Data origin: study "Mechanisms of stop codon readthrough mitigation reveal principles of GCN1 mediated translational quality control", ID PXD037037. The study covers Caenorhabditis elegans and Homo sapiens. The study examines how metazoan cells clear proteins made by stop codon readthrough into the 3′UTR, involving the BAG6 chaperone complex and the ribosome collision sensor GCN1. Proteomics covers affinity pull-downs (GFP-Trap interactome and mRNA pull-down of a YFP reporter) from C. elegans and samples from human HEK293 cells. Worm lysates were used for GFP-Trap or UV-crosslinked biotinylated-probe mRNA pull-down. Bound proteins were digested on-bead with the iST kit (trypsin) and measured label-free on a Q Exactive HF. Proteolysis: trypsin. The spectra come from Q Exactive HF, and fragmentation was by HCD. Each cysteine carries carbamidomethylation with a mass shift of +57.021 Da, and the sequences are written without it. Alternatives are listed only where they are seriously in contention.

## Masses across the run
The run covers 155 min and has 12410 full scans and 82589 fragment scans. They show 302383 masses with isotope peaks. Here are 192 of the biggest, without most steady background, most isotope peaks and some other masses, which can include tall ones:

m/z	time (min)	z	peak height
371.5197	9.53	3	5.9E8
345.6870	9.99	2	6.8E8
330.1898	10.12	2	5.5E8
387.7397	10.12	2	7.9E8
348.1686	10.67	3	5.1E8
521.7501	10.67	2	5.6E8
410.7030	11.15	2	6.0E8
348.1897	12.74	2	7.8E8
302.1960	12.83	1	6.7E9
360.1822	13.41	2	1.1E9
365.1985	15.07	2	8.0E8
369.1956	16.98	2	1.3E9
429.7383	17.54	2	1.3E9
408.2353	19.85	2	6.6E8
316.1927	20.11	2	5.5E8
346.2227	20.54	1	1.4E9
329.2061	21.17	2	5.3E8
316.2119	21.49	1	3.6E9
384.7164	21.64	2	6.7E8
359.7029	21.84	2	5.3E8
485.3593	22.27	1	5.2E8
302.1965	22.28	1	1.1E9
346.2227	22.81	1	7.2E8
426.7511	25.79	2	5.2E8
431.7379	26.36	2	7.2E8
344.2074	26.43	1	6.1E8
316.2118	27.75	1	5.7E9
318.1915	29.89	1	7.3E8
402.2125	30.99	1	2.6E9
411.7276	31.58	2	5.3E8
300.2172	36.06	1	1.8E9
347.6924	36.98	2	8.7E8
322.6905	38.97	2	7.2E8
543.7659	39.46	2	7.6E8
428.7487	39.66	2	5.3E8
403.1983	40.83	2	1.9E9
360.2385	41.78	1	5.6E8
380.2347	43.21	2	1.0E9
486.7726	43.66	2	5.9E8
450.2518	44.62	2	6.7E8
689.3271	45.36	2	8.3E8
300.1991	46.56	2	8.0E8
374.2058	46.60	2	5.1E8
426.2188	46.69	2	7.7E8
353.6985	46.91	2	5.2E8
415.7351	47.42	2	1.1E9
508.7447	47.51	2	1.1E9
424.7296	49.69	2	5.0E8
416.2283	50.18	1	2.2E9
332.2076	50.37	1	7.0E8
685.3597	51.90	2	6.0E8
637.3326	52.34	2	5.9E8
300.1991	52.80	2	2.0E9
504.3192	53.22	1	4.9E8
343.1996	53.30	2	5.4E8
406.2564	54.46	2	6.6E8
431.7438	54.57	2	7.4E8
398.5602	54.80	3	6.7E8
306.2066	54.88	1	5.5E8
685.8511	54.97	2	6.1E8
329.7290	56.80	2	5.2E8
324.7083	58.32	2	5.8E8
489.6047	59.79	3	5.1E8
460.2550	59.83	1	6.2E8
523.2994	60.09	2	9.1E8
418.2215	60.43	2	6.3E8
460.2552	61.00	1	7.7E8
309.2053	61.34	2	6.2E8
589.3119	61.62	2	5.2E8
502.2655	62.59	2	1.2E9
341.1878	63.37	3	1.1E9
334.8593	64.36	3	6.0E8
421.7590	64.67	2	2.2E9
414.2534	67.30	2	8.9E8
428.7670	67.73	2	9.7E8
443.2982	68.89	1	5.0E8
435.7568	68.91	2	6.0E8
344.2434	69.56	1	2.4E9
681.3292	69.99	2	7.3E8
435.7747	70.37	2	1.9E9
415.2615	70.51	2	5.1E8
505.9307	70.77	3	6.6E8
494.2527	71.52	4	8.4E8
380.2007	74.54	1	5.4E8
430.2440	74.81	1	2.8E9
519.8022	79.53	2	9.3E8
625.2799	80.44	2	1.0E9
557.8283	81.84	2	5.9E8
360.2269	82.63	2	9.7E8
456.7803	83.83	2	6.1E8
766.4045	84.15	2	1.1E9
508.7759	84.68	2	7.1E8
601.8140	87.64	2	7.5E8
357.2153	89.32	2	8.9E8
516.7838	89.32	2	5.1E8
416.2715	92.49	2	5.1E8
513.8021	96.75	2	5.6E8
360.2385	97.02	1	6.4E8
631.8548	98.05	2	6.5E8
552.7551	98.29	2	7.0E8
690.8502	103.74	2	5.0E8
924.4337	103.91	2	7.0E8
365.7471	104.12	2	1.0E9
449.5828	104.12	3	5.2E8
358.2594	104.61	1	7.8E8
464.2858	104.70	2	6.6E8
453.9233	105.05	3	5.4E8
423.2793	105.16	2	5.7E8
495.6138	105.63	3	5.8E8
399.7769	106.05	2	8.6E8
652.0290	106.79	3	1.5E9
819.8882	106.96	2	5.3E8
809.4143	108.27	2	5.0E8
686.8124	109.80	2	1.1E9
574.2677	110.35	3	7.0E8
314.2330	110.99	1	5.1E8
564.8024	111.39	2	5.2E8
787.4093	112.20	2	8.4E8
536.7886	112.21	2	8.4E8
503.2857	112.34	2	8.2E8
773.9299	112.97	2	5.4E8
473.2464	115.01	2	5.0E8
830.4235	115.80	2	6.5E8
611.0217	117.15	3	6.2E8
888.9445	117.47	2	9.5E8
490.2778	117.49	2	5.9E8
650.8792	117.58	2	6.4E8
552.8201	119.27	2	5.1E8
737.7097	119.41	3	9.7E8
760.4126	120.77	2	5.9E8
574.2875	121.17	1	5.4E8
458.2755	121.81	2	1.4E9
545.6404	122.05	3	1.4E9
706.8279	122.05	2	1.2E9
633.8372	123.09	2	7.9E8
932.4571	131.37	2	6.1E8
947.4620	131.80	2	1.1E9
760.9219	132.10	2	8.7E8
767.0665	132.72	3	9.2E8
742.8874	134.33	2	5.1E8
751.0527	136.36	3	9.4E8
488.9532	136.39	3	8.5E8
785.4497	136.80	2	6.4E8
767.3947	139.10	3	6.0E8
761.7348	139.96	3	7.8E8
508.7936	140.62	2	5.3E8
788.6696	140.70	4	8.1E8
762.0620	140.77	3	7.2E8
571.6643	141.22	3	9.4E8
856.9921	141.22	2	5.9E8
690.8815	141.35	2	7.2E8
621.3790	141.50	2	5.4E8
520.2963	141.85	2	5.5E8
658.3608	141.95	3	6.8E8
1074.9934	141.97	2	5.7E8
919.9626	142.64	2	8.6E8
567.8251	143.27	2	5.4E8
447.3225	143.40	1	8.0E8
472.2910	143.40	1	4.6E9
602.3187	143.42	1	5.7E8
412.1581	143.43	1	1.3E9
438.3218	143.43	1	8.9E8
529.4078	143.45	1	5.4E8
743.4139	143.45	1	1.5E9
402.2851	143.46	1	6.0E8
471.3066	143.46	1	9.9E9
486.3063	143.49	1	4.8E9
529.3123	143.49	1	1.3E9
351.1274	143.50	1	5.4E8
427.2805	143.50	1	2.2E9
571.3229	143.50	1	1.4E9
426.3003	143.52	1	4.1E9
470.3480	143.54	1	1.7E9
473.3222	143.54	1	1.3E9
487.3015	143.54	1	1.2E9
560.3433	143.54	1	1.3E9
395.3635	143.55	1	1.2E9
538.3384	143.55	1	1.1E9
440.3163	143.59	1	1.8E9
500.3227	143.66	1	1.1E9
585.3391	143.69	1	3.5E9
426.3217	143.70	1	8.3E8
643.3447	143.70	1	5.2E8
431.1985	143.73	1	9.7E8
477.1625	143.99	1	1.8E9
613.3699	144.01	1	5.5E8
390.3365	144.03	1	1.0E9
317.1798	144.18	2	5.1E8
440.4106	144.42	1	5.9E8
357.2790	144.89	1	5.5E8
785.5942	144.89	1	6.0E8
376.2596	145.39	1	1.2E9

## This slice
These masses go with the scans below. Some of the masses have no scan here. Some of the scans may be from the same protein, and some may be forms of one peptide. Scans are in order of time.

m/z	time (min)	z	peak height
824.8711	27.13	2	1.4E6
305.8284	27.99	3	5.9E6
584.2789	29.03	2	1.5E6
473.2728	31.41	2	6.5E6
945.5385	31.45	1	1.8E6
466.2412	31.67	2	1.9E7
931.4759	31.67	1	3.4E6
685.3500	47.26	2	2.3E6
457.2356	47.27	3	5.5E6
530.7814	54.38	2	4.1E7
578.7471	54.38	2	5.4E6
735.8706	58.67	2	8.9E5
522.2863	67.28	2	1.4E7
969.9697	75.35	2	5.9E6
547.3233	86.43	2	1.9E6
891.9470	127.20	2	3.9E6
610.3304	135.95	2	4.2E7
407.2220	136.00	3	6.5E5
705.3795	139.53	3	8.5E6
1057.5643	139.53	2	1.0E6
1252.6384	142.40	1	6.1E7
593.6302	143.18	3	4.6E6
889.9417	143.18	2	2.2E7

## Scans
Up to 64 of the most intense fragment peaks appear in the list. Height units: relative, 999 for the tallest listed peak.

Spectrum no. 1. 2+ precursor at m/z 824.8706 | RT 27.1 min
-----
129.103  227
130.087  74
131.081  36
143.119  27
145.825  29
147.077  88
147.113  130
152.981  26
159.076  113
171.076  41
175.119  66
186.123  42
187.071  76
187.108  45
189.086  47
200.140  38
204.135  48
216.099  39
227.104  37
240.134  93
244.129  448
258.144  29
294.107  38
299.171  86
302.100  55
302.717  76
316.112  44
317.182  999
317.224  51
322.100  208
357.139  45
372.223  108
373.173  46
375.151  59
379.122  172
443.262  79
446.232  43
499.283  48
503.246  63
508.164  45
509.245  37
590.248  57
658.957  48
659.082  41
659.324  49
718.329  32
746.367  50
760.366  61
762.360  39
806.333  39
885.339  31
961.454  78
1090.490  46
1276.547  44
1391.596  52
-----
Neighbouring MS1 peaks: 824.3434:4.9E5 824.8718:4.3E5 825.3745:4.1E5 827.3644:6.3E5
Best hit: ASVDGEESQSTDAKPQ
Estimated probability: 99%
Source protein: CSD domain-containing protein (cey-2, P91306)
Fragment assignments:
-----
129.103  227 (unassigned)
130.087  74 (unassigned)
131.081  36 (a2)
143.119  27 (unassigned)
145.825  29 (unassigned)
147.077  88 (y1)
147.113  130 (unassigned)
152.981  26 (unassigned)
159.076  113 (b2)
171.076  41 (unassigned)
175.119  66 (unassigned)
186.123  42 (unassigned)
187.071  76 (unassigned)
187.108  45 (unassigned)
189.086  47 (unassigned)
200.140  38 (unassigned)
204.135  48 (unassigned)
216.099  39 (unassigned)
227.104  37 (y2-NH3)
240.134  93 (b3-H2O)
244.129  448 (y2)
258.144  29 (b3)
294.107  38 (unassigned)
299.171  86 (unassigned)
302.100  55 (internal DGE)
302.717  76 (unassigned)
316.112  44 (internal GEE)
317.182  999 (unassigned)
317.224  51 (unassigned)
322.100  208 (unassigned)
357.139  45 (unassigned)
372.223  108 (y3)
373.173  46 (b4)
375.151  59 (internal STDA)
379.122  172 (unassigned)
443.262  79 (y4)
446.232  43 (unassigned)
499.283  48 (unassigned)
503.246  63 (unassigned)
508.164  45 (unassigned)
509.245  37 (unassigned)
590.248  57 (unassigned)
658.957  48 (unassigned)
659.082  41 (unassigned)
659.324  49 (y6)
718.329  32 (unassigned)
746.367  50 (y7)
760.366  61 (unassigned)
762.360  39 (unassigned)
806.333  39 (unassigned)
885.339  31 (unassigned)
961.454  78 (y9)
1090.490  46 (y10)
1276.547  44 (y12)
1391.596  52 (y13)
-----

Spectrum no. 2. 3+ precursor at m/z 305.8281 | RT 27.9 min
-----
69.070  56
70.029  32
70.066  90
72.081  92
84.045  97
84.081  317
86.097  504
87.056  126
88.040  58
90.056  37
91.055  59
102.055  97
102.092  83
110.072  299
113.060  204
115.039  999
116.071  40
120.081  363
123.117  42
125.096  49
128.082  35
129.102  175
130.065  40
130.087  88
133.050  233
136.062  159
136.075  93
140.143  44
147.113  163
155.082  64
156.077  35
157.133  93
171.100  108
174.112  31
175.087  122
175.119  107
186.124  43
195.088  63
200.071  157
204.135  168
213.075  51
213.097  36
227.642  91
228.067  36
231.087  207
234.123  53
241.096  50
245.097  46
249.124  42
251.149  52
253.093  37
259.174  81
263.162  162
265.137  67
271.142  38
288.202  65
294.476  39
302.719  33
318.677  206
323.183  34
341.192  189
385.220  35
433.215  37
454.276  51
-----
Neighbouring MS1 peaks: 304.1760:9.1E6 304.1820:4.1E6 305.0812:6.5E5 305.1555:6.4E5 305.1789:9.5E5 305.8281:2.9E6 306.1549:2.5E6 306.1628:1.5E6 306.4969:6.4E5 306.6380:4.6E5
Best hit: unidentified

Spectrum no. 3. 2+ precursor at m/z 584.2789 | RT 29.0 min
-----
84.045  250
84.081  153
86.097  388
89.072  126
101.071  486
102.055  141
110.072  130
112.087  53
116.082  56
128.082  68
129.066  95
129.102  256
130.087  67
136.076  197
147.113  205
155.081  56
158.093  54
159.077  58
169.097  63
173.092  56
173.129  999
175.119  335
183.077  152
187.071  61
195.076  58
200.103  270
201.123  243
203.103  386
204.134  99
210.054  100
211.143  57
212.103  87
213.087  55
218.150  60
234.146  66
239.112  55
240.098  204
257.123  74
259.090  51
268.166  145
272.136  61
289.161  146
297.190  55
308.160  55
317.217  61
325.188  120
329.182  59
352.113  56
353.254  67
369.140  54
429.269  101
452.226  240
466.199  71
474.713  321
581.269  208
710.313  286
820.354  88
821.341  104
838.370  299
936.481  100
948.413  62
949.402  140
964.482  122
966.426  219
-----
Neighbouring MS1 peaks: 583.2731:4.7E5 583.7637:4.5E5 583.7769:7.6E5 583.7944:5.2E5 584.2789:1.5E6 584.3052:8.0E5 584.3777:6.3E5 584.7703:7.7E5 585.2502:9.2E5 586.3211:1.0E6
Best hit: not identified

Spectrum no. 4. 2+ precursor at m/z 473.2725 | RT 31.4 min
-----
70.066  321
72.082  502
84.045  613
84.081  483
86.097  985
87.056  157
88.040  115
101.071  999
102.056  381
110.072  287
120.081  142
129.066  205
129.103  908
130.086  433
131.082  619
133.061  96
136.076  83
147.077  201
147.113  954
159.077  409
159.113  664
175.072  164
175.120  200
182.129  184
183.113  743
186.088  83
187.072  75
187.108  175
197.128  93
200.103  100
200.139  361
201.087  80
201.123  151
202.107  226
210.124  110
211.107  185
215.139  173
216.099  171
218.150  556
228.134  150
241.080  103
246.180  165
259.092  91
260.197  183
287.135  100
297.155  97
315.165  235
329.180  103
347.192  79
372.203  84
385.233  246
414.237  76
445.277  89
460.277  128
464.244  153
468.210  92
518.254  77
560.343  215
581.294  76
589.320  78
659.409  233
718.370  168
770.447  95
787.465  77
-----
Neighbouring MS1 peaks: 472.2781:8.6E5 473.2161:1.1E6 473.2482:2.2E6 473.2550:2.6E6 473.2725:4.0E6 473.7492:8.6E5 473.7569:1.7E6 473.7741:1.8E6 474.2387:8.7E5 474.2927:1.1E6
Best hit: SAQVSQVVK
Estimated probability: 99%
Source protein: DNA replication licensing factor mcm-5 (mcm-5, Q21902)
Fragment assignments:
-----
70.066  321 (unassigned)
72.082  502 (Imm-V)
84.045  613 (Imm-Q-NH3)
84.081  483 (Imm-K-NH3)
86.097  985 (unassigned)
87.056  157 (unassigned)
88.040  115 (unassigned)
101.071  999 (Imm-Q)
102.056  381 (unassigned)
110.072  287 (unassigned)
120.081  142 (unassigned)
129.066  205 (unassigned)
129.103  908 (y1-H2O)
130.086  433 (y1-NH3)
131.082  619 (a2)
133.061  96 (unassigned)
136.076  83 (unassigned)
147.077  201 (unassigned)
147.113  954 (y1)
159.077  409 (b2)
159.113  664 (unassigned)
175.072  164 (unassigned)
175.120  200 (unassigned)
182.129  184 (unassigned)
183.113  743 (unassigned)
186.088  83 (unassigned)
187.072  75 (unassigned)
187.108  175 (unassigned)
197.128  93 (unassigned)
200.103  100 (unassigned)
200.139  361 (unassigned)
201.087  80 (unassigned)
201.123  151 (unassigned)
202.107  226 (unassigned)
210.124  110 (unassigned)
211.107  185 (unassigned)
215.139  173 (unassigned)
216.099  171 (unassigned)
218.150  556 (unassigned)
228.134  150 (unassigned)
241.080  103 (unassigned)
246.180  165 (y2)
259.092  91 (unassigned)
260.197  183 (unassigned)
287.135  100 (b3)
297.155  97 (internal QVS-H2O)
315.165  235 (internal QVS)
329.180  103 (unassigned)
347.192  79 (unassigned)
372.203  84 (unassigned)
385.233  246 (y7-H2O(2+))
414.237  76 (internal VSQV)
445.277  89 (unassigned)
460.277  128 (unassigned)
464.244  153 (unassigned)
468.210  92 (unassigned)
518.254  77 (unassigned)
560.343  215 (y5)
581.294  76 (unassigned)
589.320  78 (unassigned)
659.409  233 (y6)
718.370  168 (unassigned)
770.447  95 (y7-NH3)
787.465  77 (y7)
-----

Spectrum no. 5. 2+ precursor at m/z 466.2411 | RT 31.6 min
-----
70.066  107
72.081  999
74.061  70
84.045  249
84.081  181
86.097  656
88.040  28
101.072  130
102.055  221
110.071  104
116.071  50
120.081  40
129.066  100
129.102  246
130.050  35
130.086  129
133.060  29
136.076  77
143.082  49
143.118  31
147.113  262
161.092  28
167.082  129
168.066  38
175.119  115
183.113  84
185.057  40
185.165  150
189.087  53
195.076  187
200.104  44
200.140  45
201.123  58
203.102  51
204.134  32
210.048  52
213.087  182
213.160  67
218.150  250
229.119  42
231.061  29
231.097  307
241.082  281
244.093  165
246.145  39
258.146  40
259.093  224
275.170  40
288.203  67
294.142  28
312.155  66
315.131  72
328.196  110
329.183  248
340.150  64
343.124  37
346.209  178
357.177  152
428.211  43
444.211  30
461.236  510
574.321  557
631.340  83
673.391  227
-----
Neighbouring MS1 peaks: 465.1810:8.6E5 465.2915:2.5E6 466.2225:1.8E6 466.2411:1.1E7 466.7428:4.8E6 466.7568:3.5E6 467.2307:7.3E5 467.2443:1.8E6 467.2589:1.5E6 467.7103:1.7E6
Best hit: EEVLDQAK
Estimated probability: 99%
Source protein: GST N-terminal domain-containing protein (faxc-1, Q9NA74)
Fragment assignments:
-----
70.066  107 (unassigned)
72.081  999 (Imm-V)
74.061  70 (unassigned)
84.045  249 (Imm-E-H2O)
84.081  181 (Imm-K-NH3)
86.097  656 (Imm-L/I)
88.040  28 (Imm-D)
101.072  130 (Imm-Q)
102.055  221 (a1)
110.071  104 (unassigned)
116.071  50 (unassigned)
120.081  40 (unassigned)
129.066  100 (unassigned)
129.102  246 (y1-H2O)
130.050  35 (unassigned)
130.086  129 (y1-NH3)
133.060  29 (unassigned)
136.076  77 (unassigned)
143.082  49 (unassigned)
143.118  31 (unassigned)
147.113  262 (y1)
161.092  28 (unassigned)
167.082  129 (unassigned)
168.066  38 (unassigned)
175.119  115 (unassigned)
183.113  84 (unassigned)
185.057  40 (unassigned)
185.165  150 (internal VL-CO)
189.087  53 (unassigned)
195.076  187 (unassigned)
200.104  44 (internal QA)
200.140  45 (y2-H2O)
201.123  58 (y2-NH3)
203.102  51 (unassigned)
204.134  32 (unassigned)
210.048  52 (unassigned)
213.087  182 (unassigned)
213.160  67 (internal VL)
218.150  250 (y2)
229.119  42 (internal EV)
231.061  29 (unassigned)
231.097  307 (a2)
241.082  281 (b2-H2O)
244.093  165 (internal DQ)
246.145  39 (unassigned)
258.146  40 (unassigned)
259.093  224 (b2)
275.170  40 (unassigned)
288.203  67 (unassigned)
294.142  28 (unassigned)
312.155  66 (unassigned)
315.131  72 (internal DQA)
328.196  110 (y6-H2O(2+))
329.183  248 (y3-NH3)
340.150  64 (b3-H2O)
343.124  37 (unassigned)
346.209  178 (y3)
357.177  152 (internal LDQ)
428.211  43 (unassigned)
444.211  30 (y4-NH3)
461.236  510 (y4)
574.321  557 (y5)
631.340  83 (unassigned)
673.391  227 (y6)
-----

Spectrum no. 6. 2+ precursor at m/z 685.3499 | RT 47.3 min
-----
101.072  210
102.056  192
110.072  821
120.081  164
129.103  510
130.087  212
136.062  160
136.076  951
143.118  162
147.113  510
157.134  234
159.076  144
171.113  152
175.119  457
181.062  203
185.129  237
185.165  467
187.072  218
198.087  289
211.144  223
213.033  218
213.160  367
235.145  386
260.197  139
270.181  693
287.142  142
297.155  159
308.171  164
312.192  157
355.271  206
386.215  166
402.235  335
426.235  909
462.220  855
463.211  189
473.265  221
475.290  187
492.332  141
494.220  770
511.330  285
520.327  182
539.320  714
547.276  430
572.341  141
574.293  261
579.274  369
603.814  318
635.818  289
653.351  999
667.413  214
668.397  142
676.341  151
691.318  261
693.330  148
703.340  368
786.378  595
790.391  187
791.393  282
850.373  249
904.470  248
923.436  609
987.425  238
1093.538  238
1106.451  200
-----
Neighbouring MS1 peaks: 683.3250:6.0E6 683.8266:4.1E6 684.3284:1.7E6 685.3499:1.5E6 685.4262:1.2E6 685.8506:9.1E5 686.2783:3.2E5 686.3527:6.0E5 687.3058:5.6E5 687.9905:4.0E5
Best hit: VLGIHM[Oxidation]ETSGPGR
Estimated probability: 99%
Source protein: DNA replication licensing factor mcm-5 (mcm-5, Q21902)
Fragment assignments:
-----
101.072  210 (unassigned)
102.056  192 (Imm-E)
110.072  821 (Imm-H)
120.081  164 (unassigned)
129.103  510 (unassigned)
130.087  212 (unassigned)
136.062  160 (unassigned)
136.076  951 (unassigned)
143.118  162 (unassigned)
147.113  510 (unassigned)
157.134  234 (unassigned)
159.076  144 (unassigned)
171.113  152 (unassigned)
175.119  457 (y1)
181.062  203 (unassigned)
185.129  237 (unassigned)
185.165  467 (a2)
187.072  218 (unassigned)
198.087  289 (unassigned)
211.144  223 (unassigned)
213.033  218 (unassigned)
213.160  367 (b2)
235.145  386 (unassigned)
260.197  139 (unassigned)
270.181  693 (b3)
287.142  142 (unassigned)
297.155  159 (unassigned)
308.171  164 (internal GIH)
312.192  157 (unassigned)
355.271  206 (unassigned)
386.215  166 (y4)
402.235  335 (unassigned)
426.235  909 (unassigned)
462.220  855 (y9-CH4SO(2+))
463.211  189 (unassigned)
473.265  221 (unassigned)
475.290  187 (unassigned)
492.332  141 (a5)
494.220  770 (y9(2+))
511.330  285 (unassigned)
520.327  182 (b5)
539.320  714 (unassigned)
547.276  430 (y11-CH4SO(2+))
572.341  141 (unassigned)
574.293  261 (y6)
579.274  369 (y11(2+))
603.814  318 (y12-CH4SO(2+))
635.818  289 (y12(2+))
653.351  999 (parent-CH4SO(2+))
667.413  214 (unassigned)
668.397  142 (unassigned)
676.341  151 (parent-H2O(2+))
691.318  261 (unassigned)
693.330  148 (unassigned)
703.340  368 (y7)
786.378  595 (y8-CH4SO)
790.391  187 (unassigned)
791.393  282 (unassigned)
850.373  249 (y8)
904.470  248 (unassigned)
923.436  609 (y9-CH4SO)
987.425  238 (y9)
1093.538  238 (y11-CH4SO)
1106.451  200 (unassigned)
-----

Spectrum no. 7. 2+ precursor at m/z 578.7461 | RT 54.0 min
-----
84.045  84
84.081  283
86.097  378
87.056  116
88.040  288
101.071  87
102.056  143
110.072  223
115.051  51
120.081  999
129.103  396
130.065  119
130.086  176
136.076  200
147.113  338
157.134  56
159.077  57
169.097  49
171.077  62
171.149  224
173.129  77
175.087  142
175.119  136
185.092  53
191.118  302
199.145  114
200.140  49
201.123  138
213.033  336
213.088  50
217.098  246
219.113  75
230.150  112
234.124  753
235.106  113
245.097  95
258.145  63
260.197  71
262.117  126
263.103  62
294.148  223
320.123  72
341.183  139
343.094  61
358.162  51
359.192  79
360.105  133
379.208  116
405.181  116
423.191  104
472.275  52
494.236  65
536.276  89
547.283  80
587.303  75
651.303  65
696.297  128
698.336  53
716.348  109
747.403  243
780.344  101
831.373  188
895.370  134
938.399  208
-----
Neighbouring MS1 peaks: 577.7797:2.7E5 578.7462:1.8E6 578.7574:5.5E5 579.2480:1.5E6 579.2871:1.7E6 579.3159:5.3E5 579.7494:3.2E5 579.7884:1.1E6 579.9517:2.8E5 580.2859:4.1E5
Best hit: NFDEDIEM[Oxidation]K
Estimated probability: 99%
Source protein: DNA replication licensing factor mcm-5 (mcm-5, Q21902)
Fragment assignments:
-----
84.045  84 (Imm-E-H2O)
84.081  283 (Imm-K-NH3)
86.097  378 (Imm-L/I)
87.056  116 (a1)
88.040  288 (Imm-D)
101.071  87 (unassigned)
102.056  143 (Imm-E)
110.072  223 (unassigned)
115.051  51 (unassigned)
120.081  999 (Imm-F)
129.103  396 (y1-H2O)
130.065  119 (unassigned)
130.086  176 (y1-NH3)
136.076  200 (unassigned)
147.113  338 (y1)
157.134  56 (unassigned)
159.077  57 (unassigned)
169.097  49 (unassigned)
171.077  62 (unassigned)
171.149  224 (unassigned)
173.129  77 (unassigned)
175.087  142 (unassigned)
175.119  136 (unassigned)
185.092  53 (unassigned)
191.118  302 (unassigned)
199.145  114 (unassigned)
200.140  49 (unassigned)
201.123  138 (unassigned)
213.033  336 (unassigned)
213.088  50 (unassigned)
217.098  246 (unassigned)
219.113  75 (unassigned)
230.150  112 (y2-CH4SO)
234.124  753 (a2)
235.106  113 (unassigned)
245.097  95 (unassigned)
258.145  63 (unassigned)
260.197  71 (unassigned)
262.117  126 (b2)
263.103  62 (unassigned)
294.148  223 (y2)
320.123  72 (unassigned)
341.183  139 (unassigned)
343.094  61 (unassigned)
358.162  51 (internal EDI)
359.192  79 (y3-CH4SO)
360.105  133 (internal DED)
379.208  116 (unassigned)
405.181  116 (y3-H2O)
423.191  104 (y3)
472.275  52 (y4-CH4SO)
494.236  65 (unassigned)
536.276  89 (y4)
547.283  80 (unassigned)
587.303  75 (y5-CH4SO)
651.303  65 (y5)
696.297  128 (unassigned)
698.336  53 (unassigned)
716.348  109 (y6-CH4SO)
747.403  243 (unassigned)
780.344  101 (y6)
831.373  188 (y7-CH4SO)
895.370  134 (y7)
938.399  208 (unassigned)
-----

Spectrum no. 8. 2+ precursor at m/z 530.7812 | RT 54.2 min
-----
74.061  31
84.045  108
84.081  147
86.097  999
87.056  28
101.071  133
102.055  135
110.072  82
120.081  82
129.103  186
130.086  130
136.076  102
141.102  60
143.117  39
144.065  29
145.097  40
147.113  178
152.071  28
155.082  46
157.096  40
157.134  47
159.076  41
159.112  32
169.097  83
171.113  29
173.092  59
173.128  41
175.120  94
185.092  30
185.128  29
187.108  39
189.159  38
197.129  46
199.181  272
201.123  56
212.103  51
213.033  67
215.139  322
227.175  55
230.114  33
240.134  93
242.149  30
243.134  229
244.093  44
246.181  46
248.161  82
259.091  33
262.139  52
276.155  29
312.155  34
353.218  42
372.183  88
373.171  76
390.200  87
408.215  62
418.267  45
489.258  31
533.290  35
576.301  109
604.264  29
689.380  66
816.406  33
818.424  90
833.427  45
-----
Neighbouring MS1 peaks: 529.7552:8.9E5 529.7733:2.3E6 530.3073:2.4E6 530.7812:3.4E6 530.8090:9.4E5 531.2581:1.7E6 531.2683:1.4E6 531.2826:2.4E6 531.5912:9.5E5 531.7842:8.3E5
Best hit: LEELSVQDK
Estimated probability: 99%
Source protein: CSD domain-containing protein (cey-2, P91306)
Fragment assignments:
-----
74.061  31 (unassigned)
84.045  108 (Imm-E-H2O)
84.081  147 (Imm-K-NH3)
86.097  999 (Imm-L/I)
87.056  28 (unassigned)
101.071  133 (Imm-Q)
102.055  135 (Imm-E)
110.072  82 (unassigned)
120.081  82 (unassigned)
129.103  186 (y1-H2O)
130.086  130 (y1-NH3)
136.076  102 (unassigned)
141.102  60 (unassigned)
143.117  39 (unassigned)
144.065  29 (unassigned)
145.097  40 (unassigned)
147.113  178 (y1)
152.071  28 (unassigned)
155.082  46 (unassigned)
157.096  40 (unassigned)
157.134  47 (unassigned)
159.076  41 (unassigned)
159.112  32 (internal SV-CO)
169.097  83 (internal SV-H2O)
171.113  29 (unassigned)
173.092  59 (unassigned)
173.128  41 (internal LS-CO)
175.120  94 (unassigned)
185.092  30 (unassigned)
185.128  29 (unassigned)
187.108  39 (internal SV)
189.159  38 (unassigned)
197.129  46 (unassigned)
199.181  272 (unassigned)
201.123  56 (internal LS)
212.103  51 (unassigned)
213.033  67 (unassigned)
215.139  322 (a2)
227.175  55 (unassigned)
230.114  33 (unassigned)
240.134  93 (unassigned)
242.149  30 (unassigned)
243.134  229 (b2)
244.093  44 (internal QD)
246.181  46 (unassigned)
248.161  82 (unassigned)
259.091  33 (internal EE)
262.139  52 (y2)
276.155  29 (unassigned)
312.155  34 (unassigned)
353.218  42 (unassigned)
372.183  88 (b3)
373.171  76 (y3-NH3)
390.200  87 (y3)
408.215  62 (unassigned)
418.267  45 (unassigned)
489.258  31 (y4)
533.290  35 (unassigned)
576.301  109 (y5)
604.264  29 (unassigned)
689.380  66 (y6)
816.406  33 (unassigned)
818.424  90 (y7)
833.427  45 (unassigned)
-----

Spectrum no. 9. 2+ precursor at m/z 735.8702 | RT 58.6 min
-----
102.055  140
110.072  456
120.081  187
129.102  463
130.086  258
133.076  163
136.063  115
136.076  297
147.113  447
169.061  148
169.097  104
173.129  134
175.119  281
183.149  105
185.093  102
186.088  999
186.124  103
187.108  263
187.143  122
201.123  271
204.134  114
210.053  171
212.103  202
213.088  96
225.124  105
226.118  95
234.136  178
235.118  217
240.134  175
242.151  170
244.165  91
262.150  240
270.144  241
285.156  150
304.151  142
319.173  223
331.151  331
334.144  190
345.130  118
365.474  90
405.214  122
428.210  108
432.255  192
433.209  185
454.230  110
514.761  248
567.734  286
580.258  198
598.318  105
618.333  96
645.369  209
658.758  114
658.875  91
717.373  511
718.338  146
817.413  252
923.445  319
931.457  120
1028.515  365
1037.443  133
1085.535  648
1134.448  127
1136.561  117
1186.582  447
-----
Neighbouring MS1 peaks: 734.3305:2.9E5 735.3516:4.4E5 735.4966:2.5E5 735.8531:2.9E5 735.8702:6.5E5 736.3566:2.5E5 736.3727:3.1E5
Best hit: ANVTGPNGDNVIGSR
Estimated probability: 99%
Source protein: CSD domain-containing protein (cey-2, P91306)
Fragment assignments:
-----
102.055  140 (unassigned)
110.072  456 (unassigned)
120.081  187 (unassigned)
129.102  463 (unassigned)
130.086  258 (unassigned)
133.076  163 (unassigned)
136.063  115 (unassigned)
136.076  297 (unassigned)
147.113  447 (unassigned)
169.061  148 (b2-NH3)
169.097  104 (unassigned)
173.129  134 (unassigned)
175.119  281 (y1)
183.149  105 (unassigned)
185.093  102 (unassigned)
186.088  999 (b2)
186.124  103 (unassigned)
187.108  263 (unassigned)
187.143  122 (unassigned)
201.123  271 (unassigned)
204.134  114 (unassigned)
210.053  171 (unassigned)
212.103  202 (unassigned)
213.088  96 (unassigned)
225.124  105 (unassigned)
226.118  95 (unassigned)
234.136  178 (unassigned)
235.118  217 (unassigned)
240.134  175 (unassigned)
242.151  170 (unassigned)
244.165  91 (unassigned)
262.150  240 (y2)
270.144  241 (unassigned)
285.156  150 (b3)
304.151  142 (unassigned)
319.173  223 (y3)
331.151  331 (unassigned)
334.144  190 (unassigned)
345.130  118 (unassigned)
365.474  90 (unassigned)
405.214  122 (unassigned)
428.210  108 (unassigned)
432.255  192 (y4)
433.209  185 (unassigned)
454.230  110 (unassigned)
514.761  248 (y10(2+))
567.734  286 (unassigned)
580.258  198 (unassigned)
598.318  105 (unassigned)
618.333  96 (unassigned)
645.369  209 (y6)
658.758  114 (unassigned)
658.875  91 (unassigned)
717.373  511 (unassigned)
718.338  146 (unassigned)
817.413  252 (y8)
923.445  319 (unassigned)
931.457  120 (y9)
1028.515  365 (y10)
1037.443  133 (unassigned)
1085.535  648 (y11)
1134.448  127 (unassigned)
1136.561  117 (unassigned)
1186.582  447 (y12)
-----

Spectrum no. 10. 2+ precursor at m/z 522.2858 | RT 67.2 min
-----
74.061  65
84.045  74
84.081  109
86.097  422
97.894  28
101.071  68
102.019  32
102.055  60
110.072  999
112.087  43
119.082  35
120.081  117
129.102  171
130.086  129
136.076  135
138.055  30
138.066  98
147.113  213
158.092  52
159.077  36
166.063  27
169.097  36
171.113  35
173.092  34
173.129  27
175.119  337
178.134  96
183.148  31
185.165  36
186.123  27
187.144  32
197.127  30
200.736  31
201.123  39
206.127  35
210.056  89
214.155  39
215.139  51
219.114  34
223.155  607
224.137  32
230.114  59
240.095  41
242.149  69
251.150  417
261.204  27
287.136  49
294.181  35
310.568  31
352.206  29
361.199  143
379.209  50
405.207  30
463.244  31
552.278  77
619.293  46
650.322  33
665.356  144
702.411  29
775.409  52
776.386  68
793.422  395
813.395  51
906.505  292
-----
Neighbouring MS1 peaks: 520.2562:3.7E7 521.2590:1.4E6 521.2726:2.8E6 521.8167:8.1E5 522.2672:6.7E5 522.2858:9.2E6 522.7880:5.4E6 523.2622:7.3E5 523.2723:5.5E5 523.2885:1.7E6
Best hit: HLQLFTER
Estimated probability: 99%
Source protein: DNA replication licensing factor mcm-5 (mcm-5, Q21902)
Fragment assignments:
-----
74.061  65 (Imm-T)
84.045  74 (Imm-E-H2O)
84.081  109 (unassigned)
86.097  422 (Imm-L/I)
97.894  28 (unassigned)
101.071  68 (Imm-Q)
102.019  32 (unassigned)
102.055  60 (Imm-E)
110.072  999 (Imm-H)
112.087  43 (Imm-R-NH3)
119.082  35 (unassigned)
120.081  117 (Imm-F)
129.102  171 (unassigned)
130.086  129 (unassigned)
136.076  135 (unassigned)
138.055  30 (unassigned)
138.066  98 (unassigned)
147.113  213 (unassigned)
158.092  52 (y1-NH3)
159.077  36 (unassigned)
166.063  27 (unassigned)
169.097  36 (unassigned)
171.113  35 (unassigned)
173.092  34 (unassigned)
173.129  27 (unassigned)
175.119  337 (y1)
178.134  96 (unassigned)
183.148  31 (unassigned)
185.165  36 (unassigned)
186.123  27 (unassigned)
187.144  32 (unassigned)
197.127  30 (unassigned)
200.736  31 (unassigned)
201.123  39 (unassigned)
206.127  35 (unassigned)
210.056  89 (unassigned)
214.155  39 (internal LQ-CO)
215.139  51 (unassigned)
219.114  34 (unassigned)
223.155  607 (a2)
224.137  32 (unassigned)
230.114  59 (unassigned)
240.095  41 (unassigned)
242.149  69 (internal LQ)
251.150  417 (b2)
261.204  27 (unassigned)
287.136  49 (y2-NH3)
294.181  35 (unassigned)
310.568  31 (unassigned)
352.206  29 (unassigned)
361.199  143 (b3-H2O)
379.209  50 (b3)
405.207  30 (y3)
463.244  31 (unassigned)
552.278  77 (y4)
619.293  46 (unassigned)
650.322  33 (unassigned)
665.356  144 (y5)
702.411  29 (unassigned)
775.409  52 (y6-H2O)
776.386  68 (y6-NH3)
793.422  395 (y6)
813.395  51 (unassigned)
906.505  292 (y7)
-----

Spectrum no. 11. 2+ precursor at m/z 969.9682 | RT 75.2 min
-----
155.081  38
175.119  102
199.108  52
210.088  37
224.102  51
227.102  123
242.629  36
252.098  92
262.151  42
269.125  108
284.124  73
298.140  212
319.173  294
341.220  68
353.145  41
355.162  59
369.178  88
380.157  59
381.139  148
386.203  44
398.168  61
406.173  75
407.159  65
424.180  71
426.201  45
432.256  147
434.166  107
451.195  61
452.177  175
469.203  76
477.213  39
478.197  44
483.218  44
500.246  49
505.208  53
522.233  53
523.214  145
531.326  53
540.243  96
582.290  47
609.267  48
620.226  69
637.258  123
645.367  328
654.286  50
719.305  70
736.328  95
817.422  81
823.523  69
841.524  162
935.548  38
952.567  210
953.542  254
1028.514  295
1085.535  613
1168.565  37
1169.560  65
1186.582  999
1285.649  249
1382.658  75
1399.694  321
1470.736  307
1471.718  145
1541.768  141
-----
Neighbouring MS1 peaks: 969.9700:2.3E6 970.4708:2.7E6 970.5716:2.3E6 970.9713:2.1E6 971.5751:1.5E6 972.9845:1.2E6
Relative to scan 9, this peptide measures about 468.20 Da heavier. The peaks in common include that scan's y2, y3, y4, y6, y8, y10, y11 and y12. Shifted by that mass: scan 9's b2 to 654.286 (b7 here).
Best hit: NGPEAANVTGPNGDNVIGSR
Estimated probability: 99%
Source protein: CSD domain-containing protein (cey-2, P91306)
Fragment assignments:
-----
155.081  38 (internal GP)
175.119  102 (y1)
199.108  52 (internal PE-CO)
210.088  37 (unassigned)
224.102  51 (unassigned)
227.102  123 (internal PE)
242.629  36 (unassigned)
252.098  92 (b3-NH3)
262.151  42 (y2)
269.125  108 (b3)
284.124  73 (internal GPE)
298.140  212 (internal PEA)
319.173  294 (y3)
341.220  68 (unassigned)
353.145  41 (unassigned)
355.162  59 (internal GPEA)
369.178  88 (internal PEAA)
380.157  59 (b4-H2O)
381.139  148 (b4-NH3)
386.203  44 (internal ANVT)
398.168  61 (b4)
406.173  75 (unassigned)
407.159  65 (unassigned)
424.180  71 (unassigned)
426.201  45 (unassigned)
432.256  147 (y4)
434.166  107 (unassigned)
451.195  61 (b5-H2O)
452.177  175 (b5-NH3)
469.203  76 (b5)
477.213  39 (unassigned)
478.197  44 (unassigned)
483.218  44 (internal PEAAN)
500.246  49 (unassigned)
505.208  53 (unassigned)
522.233  53 (b6-H2O)
523.214  145 (b6-NH3)
531.326  53 (y5)
540.243  96 (b6)
582.290  47 (internal PEAANV)
609.267  48 (unassigned)
620.226  69 (unassigned)
637.258  123 (b7-NH3)
645.367  328 (y6)
654.286  50 (b7)
719.305  70 (unassigned)
736.328  95 (b8-NH3)
817.422  81 (y8)
823.523  69 (unassigned)
841.524  162 (unassigned)
935.548  38 (unassigned)
952.567  210 (unassigned)
953.542  254 (unassigned)
1028.514  295 (y10)
1085.535  613 (y11)
1168.565  37 (y12-H2O)
1169.560  65 (y12-NH3)
1186.582  999 (y12)
1285.649  249 (y13)
1382.658  75 (y14-NH3)
1399.694  321 (y14)
1470.736  307 (y15)
1471.718  145 (unassigned)
1541.768  141 (y16)
-----

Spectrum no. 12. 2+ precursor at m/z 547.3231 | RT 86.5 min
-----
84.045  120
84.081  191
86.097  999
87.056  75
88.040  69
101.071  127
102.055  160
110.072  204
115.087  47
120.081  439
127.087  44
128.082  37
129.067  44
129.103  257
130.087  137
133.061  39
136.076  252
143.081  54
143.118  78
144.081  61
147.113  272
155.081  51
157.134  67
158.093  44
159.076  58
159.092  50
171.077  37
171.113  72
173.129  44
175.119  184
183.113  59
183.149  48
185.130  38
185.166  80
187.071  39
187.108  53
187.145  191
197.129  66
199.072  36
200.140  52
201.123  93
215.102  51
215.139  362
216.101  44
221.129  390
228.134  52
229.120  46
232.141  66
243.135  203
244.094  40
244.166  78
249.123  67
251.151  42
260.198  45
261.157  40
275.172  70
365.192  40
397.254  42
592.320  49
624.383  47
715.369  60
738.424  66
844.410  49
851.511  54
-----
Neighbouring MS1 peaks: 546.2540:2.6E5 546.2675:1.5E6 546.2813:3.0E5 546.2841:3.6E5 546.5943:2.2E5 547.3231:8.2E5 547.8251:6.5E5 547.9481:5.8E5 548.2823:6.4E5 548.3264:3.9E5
Best hit: LEINLNHLK
Estimated probability: 99%
Source protein: DNA replication licensing factor mcm-5 (mcm-5, Q21902)
Fragment assignments:
-----
84.045  120 (Imm-E-H2O)
84.081  191 (Imm-K-NH3)
86.097  999 (Imm-L/I)
87.056  75 (Imm-N)
88.040  69 (unassigned)
101.071  127 (unassigned)
102.055  160 (Imm-E)
110.072  204 (Imm-H)
115.087  47 (unassigned)
120.081  439 (unassigned)
127.087  44 (unassigned)
128.082  37 (unassigned)
129.067  44 (unassigned)
129.103  257 (y1-H2O)
130.087  137 (y1-NH3)
133.061  39 (unassigned)
136.076  252 (unassigned)
143.081  54 (unassigned)
143.118  78 (unassigned)
144.081  61 (unassigned)
147.113  272 (y1)
155.081  51 (unassigned)
157.134  67 (unassigned)
158.093  44 (unassigned)
159.076  58 (unassigned)
159.092  50 (unassigned)
171.077  37 (unassigned)
171.113  72 (unassigned)
173.129  44 (unassigned)
175.119  184 (unassigned)
183.113  59 (unassigned)
183.149  48 (unassigned)
185.130  38 (unassigned)
185.166  80 (unassigned)
187.071  39 (unassigned)
187.108  53 (unassigned)
187.145  191 (unassigned)
197.129  66 (unassigned)
199.072  36 (unassigned)
200.140  52 (unassigned)
201.123  93 (unassigned)
215.102  51 (unassigned)
215.139  362 (a2)
216.101  44 (unassigned)
221.129  390 (unassigned)
228.134  52 (unassigned)
229.120  46 (unassigned)
232.141  66 (unassigned)
243.135  203 (b2)
244.094  40 (unassigned)
244.166  78 (unassigned)
249.123  67 (unassigned)
251.151  42 (unassigned)
260.198  45 (y2)
261.157  40 (unassigned)
275.172  70 (unassigned)
365.192  40 (internal LNH)
397.254  42 (y3)
592.320  49 (unassigned)
624.383  47 (y5)
715.369  60 (unassigned)
738.424  66 (y6)
844.410  49 (unassigned)
851.511  54 (y7)
-----

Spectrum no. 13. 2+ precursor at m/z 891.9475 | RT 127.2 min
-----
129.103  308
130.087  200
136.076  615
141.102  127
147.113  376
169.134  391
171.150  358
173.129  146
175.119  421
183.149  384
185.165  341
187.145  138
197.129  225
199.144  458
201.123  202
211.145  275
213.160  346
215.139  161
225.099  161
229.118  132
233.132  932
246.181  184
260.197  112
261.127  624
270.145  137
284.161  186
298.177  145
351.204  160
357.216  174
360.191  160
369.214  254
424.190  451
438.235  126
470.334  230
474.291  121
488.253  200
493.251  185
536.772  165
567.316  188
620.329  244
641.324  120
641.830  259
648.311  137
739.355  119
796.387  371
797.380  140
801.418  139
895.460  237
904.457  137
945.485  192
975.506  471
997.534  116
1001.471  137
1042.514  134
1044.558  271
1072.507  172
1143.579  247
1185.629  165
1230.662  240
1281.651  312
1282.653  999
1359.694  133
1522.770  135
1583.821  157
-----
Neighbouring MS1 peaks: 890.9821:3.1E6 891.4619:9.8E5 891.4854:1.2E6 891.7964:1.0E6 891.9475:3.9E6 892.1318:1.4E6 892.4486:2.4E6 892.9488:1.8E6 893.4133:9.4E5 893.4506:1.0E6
Best hit: M[Oxidation]LYESVVDNELVEVK
Estimated probability: 99%
Source protein: Delta-like protein (dsl-3, Q95Y10)
Fragment assignments:
-----
129.103  308 (y1-H2O)
130.087  200 (y1-NH3)
136.076  615 (Imm-Y)
141.102  127 (unassigned)
147.113  376 (y1)
169.134  391 (unassigned)
171.150  358 (unassigned)
173.129  146 (unassigned)
175.119  421 (unassigned)
183.149  384 (unassigned)
185.165  341 (unassigned)
187.145  138 (unassigned)
197.129  225 (b2-CH4SO)
199.144  458 (unassigned)
201.123  202 (unassigned)
211.145  275 (unassigned)
213.160  346 (unassigned)
215.139  161 (unassigned)
225.099  161 (unassigned)
229.118  132 (unassigned)
233.132  932 (a2)
246.181  184 (y2)
260.197  112 (unassigned)
261.127  624 (b2)
270.145  137 (unassigned)
284.161  186 (unassigned)
298.177  145 (unassigned)
351.204  160 (unassigned)
357.216  174 (y3-H2O)
360.191  160 (b3-CH4SO)
369.214  254 (unassigned)
424.190  451 (b3)
438.235  126 (unassigned)
470.334  230 (unassigned)
474.291  121 (y4)
488.253  200 (unassigned)
493.251  185 (unassigned)
536.772  165 (unassigned)
567.316  188 (unassigned)
620.329  244 (unassigned)
641.324  120 (unassigned)
641.830  259 (unassigned)
648.311  137 (unassigned)
739.355  119 (unassigned)
796.387  371 (unassigned)
797.380  140 (unassigned)
801.418  139 (unassigned)
895.460  237 (unassigned)
904.457  137 (unassigned)
945.485  192 (y8)
975.506  471 (unassigned)
997.534  116 (unassigned)
1001.471  137 (unassigned)
1042.514  134 (unassigned)
1044.558  271 (y9)
1072.507  172 (unassigned)
1143.579  247 (unassigned)
1185.629  165 (unassigned)
1230.662  240 (y11)
1281.651  312 (unassigned)
1282.653  999 (unassigned)
1359.694  133 (y12)
1522.770  135 (y13)
1583.821  157 (unassigned)
-----

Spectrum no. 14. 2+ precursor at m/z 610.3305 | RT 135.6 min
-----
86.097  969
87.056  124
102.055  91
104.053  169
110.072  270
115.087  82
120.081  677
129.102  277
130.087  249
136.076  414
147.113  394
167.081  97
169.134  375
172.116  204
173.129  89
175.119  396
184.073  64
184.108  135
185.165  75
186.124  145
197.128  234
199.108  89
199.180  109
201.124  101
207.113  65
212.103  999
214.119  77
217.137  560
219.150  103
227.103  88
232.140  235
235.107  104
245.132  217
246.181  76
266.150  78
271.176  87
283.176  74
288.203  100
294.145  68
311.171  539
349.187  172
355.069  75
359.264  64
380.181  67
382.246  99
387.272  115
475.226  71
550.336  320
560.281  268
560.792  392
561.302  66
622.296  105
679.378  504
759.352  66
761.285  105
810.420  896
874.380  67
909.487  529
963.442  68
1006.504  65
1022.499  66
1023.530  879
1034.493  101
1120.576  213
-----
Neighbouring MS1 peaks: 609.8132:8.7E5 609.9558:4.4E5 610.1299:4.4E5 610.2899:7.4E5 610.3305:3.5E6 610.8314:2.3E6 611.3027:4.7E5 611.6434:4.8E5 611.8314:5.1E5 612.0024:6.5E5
Best hit: VPNVMEYVIR
Estimated probability: 99%
Source protein: GST N-terminal domain-containing protein (faxc-1, Q9NA74)
Fragment assignments:
-----
86.097  969 (Imm-L/I)
87.056  124 (Imm-N)
102.055  91 (Imm-E)
104.053  169 (Imm-M)
110.072  270 (unassigned)
115.087  82 (unassigned)
120.081  677 (unassigned)
129.102  277 (unassigned)
130.087  249 (unassigned)
136.076  414 (Imm-Y)
147.113  394 (unassigned)
167.081  97 (unassigned)
169.134  375 (a2)
172.116  204 (unassigned)
173.129  89 (unassigned)
175.119  396 (y1)
184.073  64 (unassigned)
184.108  135 (internal PN-CO)
185.165  75 (unassigned)
186.124  145 (internal NV-CO)
197.128  234 (b2)
199.108  89 (unassigned)
199.180  109 (unassigned)
201.124  101 (unassigned)
207.113  65 (unassigned)
212.103  999 (internal PN)
214.119  77 (internal NV)
217.137  560 (unassigned)
219.150  103 (unassigned)
227.103  88 (unassigned)
232.140  235 (unassigned)
235.107  104 (unassigned)
245.132  217 (unassigned)
246.181  76 (unassigned)
266.150  78 (unassigned)
271.176  87 (y2-NH3)
283.176  74 (a3)
288.203  100 (y2)
294.145  68 (b3-NH3)
311.171  539 (b3)
349.187  172 (unassigned)
355.069  75 (unassigned)
359.264  64 (unassigned)
380.181  67 (unassigned)
382.246  99 (unassigned)
387.272  115 (y3)
475.226  71 (unassigned)
550.336  320 (y4)
560.281  268 (unassigned)
560.792  392 (y9(2+))
561.302  66 (unassigned)
622.296  105 (unassigned)
679.378  504 (y5)
759.352  66 (unassigned)
761.285  105 (unassigned)
810.420  896 (y6)
874.380  67 (unassigned)
909.487  529 (y7)
963.442  68 (unassigned)
1006.504  65 (y8-NH3)
1022.499  66 (unassigned)
1023.530  879 (y8)
1034.493  101 (unassigned)
1120.576  213 (y9)
-----
Probably co-isolated: MIVFSTDAGFHFAGDGR/3 at m/z 609.96, with y2 232.140, b2 245.132, y5 475.226, y6 622.296, y7 759.352, y9 963.442

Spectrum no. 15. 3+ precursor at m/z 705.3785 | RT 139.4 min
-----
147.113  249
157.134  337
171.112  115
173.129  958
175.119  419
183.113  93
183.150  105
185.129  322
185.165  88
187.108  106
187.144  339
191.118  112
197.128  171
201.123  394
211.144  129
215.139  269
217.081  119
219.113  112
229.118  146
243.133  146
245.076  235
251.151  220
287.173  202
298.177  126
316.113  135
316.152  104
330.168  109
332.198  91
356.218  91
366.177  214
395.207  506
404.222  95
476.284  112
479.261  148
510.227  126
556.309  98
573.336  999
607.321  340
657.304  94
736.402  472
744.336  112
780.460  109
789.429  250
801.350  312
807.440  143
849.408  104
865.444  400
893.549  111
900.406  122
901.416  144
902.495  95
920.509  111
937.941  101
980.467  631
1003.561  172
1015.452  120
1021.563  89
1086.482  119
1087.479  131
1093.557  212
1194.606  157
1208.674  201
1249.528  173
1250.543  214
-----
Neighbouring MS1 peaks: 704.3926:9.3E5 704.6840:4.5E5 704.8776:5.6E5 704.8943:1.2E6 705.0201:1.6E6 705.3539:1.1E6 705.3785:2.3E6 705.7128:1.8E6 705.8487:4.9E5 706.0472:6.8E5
Best hit: LHDIQVTLTLDEYPTSLR
Estimated probability: 99%
Source protein: DNA replication licensing factor mcm-5 (mcm-5, Q21902)
Fragment assignments:
-----
147.113  249 (unassigned)
157.134  337 (unassigned)
171.112  115 (unassigned)
173.129  958 (internal VT-CO)
175.119  419 (y1)
183.113  93 (internal VT-H2O)
183.150  105 (unassigned)
185.129  322 (unassigned)
185.165  88 (unassigned)
187.108  106 (unassigned)
187.144  339 (internal TL-CO)
191.118  112 (unassigned)
197.128  171 (internal TL-H2O)
201.123  394 (internal VT)
211.144  129 (unassigned)
215.139  269 (internal TL)
217.081  119 (internal DE-CO)
219.113  112 (unassigned)
229.118  146 (internal DI)
243.133  146 (unassigned)
245.076  235 (internal DE)
251.151  220 (b2)
287.173  202 (y5(2+))
298.177  126 (unassigned)
316.113  135 (unassigned)
316.152  104 (unassigned)
330.168  109 (internal TLD)
332.198  91 (unassigned)
356.218  91 (unassigned)
366.177  214 (b3)
395.207  506 (unassigned)
404.222  95 (b7(2+))
476.284  112 (y4)
479.261  148 (b4)
510.227  126 (unassigned)
556.309  98 (y5-NH3)
573.336  999 (y5)
607.321  340 (b5)
657.304  94 (unassigned)
736.402  472 (y6)
744.336  112 (unassigned)
780.460  109 (unassigned)
789.429  250 (b7-H2O)
801.350  312 (unassigned)
807.440  143 (b7)
849.408  104 (unassigned)
865.444  400 (y7)
893.549  111 (unassigned)
900.406  122 (unassigned)
901.416  144 (unassigned)
902.495  95 (unassigned)
920.509  111 (b8)
937.941  101 (unassigned)
980.467  631 (y8)
1003.561  172 (b9-H2O)
1015.452  120 (unassigned)
1021.563  89 (b9)
1086.482  119 (unassigned)
1087.479  131 (unassigned)
1093.557  212 (y9)
1194.606  157 (y10)
1208.674  201 (unassigned)
1249.528  173 (unassigned)
1250.543  214 (unassigned)
-----

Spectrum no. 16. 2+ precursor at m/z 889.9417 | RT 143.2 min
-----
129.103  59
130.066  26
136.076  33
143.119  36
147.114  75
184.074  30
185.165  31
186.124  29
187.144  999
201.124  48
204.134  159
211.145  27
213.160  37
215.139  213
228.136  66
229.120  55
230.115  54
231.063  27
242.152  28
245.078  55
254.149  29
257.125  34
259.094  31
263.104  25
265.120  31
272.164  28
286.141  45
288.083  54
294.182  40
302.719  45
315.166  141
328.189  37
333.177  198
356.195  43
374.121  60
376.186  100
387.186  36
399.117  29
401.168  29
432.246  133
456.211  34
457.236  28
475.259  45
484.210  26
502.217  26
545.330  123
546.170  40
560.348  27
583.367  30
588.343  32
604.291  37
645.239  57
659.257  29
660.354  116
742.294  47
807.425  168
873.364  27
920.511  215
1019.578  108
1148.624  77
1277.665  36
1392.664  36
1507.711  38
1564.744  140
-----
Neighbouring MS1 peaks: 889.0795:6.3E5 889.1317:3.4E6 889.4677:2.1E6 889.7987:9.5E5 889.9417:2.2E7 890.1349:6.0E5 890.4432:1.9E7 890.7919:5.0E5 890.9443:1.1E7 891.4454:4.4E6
Best hit: TLGDDEEVLFDLVEGK
Estimated probability: 99%
Source protein: CSD domain-containing protein (cey-2, P91306)
Fragment assignments:
-----
129.103  59 (y1-H2O)
130.066  26 (unassigned)
136.076  33 (unassigned)
143.119  36 (unassigned)
147.114  75 (y1)
184.074  30 (unassigned)
185.165  31 (internal VL-CO)
186.124  29 (y2-H2O)
187.144  999 (a2)
201.124  48 (internal EV-CO)
204.134  159 (y2)
211.145  27 (unassigned)
213.160  37 (internal VL)
215.139  213 (b2)
228.136  66 (unassigned)
229.120  55 (internal EV)
230.115  54 (unassigned)
231.063  27 (internal DD)
242.152  28 (unassigned)
245.078  55 (internal DE)
254.149  29 (b3-H2O)
257.125  34 (unassigned)
259.094  31 (internal EE)
263.104  25 (internal FD)
265.120  31 (unassigned)
272.164  28 (b3)
286.141  45 (internal LGD)
288.083  54 (internal GDD)
294.182  40 (unassigned)
302.719  45 (unassigned)
315.166  141 (y3-H2O)
328.189  37 (internal DLV)
333.177  198 (y3)
356.195  43 (unassigned)
374.121  60 (internal DEE)
376.186  100 (internal LFD)
387.186  36 (b4)
399.117  29 (unassigned)
401.168  29 (internal LGDD)
432.246  133 (y4)
456.211  34 (unassigned)
457.236  28 (unassigned)
475.259  45 (internal VLFD)
484.210  26 (b5-H2O)
502.217  26 (b5)
545.330  123 (y5)
546.170  40 (unassigned)
560.348  27 (unassigned)
583.367  30 (unassigned)
588.343  32 (unassigned)
604.291  37 (unassigned)
645.239  57 (unassigned)
659.257  29 (unassigned)
660.354  116 (y6)
742.294  47 (b7-H2O)
807.425  168 (y7)
873.364  27 (unassigned)
920.511  215 (y8)
1019.578  108 (y9)
1148.624  77 (y10)
1277.665  36 (y11)
1392.664  36 (unassigned)
1507.711  38 (y13)
1564.744  140 (y14)
-----

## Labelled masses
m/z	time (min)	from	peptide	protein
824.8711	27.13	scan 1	ASVDGEESQSTDAKPQ	cey-2
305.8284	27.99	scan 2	unassigned	-
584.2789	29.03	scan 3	unassigned	-
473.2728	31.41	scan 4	SAQVSQVVK	mcm-5
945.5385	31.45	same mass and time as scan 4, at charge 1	SAQVSQVVK	mcm-5
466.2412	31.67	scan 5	EEVLDQAK	faxc-1
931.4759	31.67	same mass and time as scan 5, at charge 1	EEVLDQAK	faxc-1
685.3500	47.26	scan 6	VLGIHM[Oxidation]ETSGPGR	mcm-5
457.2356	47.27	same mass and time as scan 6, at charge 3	VLGIHM[Oxidation]ETSGPGR	mcm-5
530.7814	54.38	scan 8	LEELSVQDK	cey-2
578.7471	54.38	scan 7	NFDEDIEM[Oxidation]K	mcm-5
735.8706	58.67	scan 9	ANVTGPNGDNVIGSR	cey-2
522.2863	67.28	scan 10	HLQLFTER	mcm-5
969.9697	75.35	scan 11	NGPEAANVTGPNGDNVIGSR	cey-2
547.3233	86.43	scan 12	LEINLNHLK	mcm-5
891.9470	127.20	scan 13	M[Oxidation]LYESVVDNELVEVK	dsl-3
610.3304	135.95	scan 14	VPNVMEYVIR	faxc-1
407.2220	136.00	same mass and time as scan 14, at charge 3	VPNVMEYVIR	faxc-1
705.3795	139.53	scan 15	LHDIQVTLTLDEYPTSLR	mcm-5
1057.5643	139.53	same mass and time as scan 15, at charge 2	LHDIQVTLTLDEYPTSLR	mcm-5
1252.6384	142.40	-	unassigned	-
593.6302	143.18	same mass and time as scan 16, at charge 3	TLGDDEEVLFDLVEGK	cey-2
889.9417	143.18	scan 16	TLGDDEEVLFDLVEGK	cey-2

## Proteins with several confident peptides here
- Scans 1, 8, 9, 11 and 16: 5 peptides of CSD domain-containing protein (cey-2, P91306). These scans cover residues 20-28, 110-145 and 162-177 of its 267 residues.
- Scans 4, 6, 7, 10, 12 and 15: 6 peptides of DNA replication licensing factor mcm-5 (mcm-5, Q21902). These scans cover residues 70-87, 121-138, 142-150, 245-252 and 295-307 of its 759 residues.
- Scans 5 and 14: 2 peptides of GST N-terminal domain-containing protein (faxc-1, Q9NA74). These scans cover residues 175-182 and 235-244 of its 269 residues.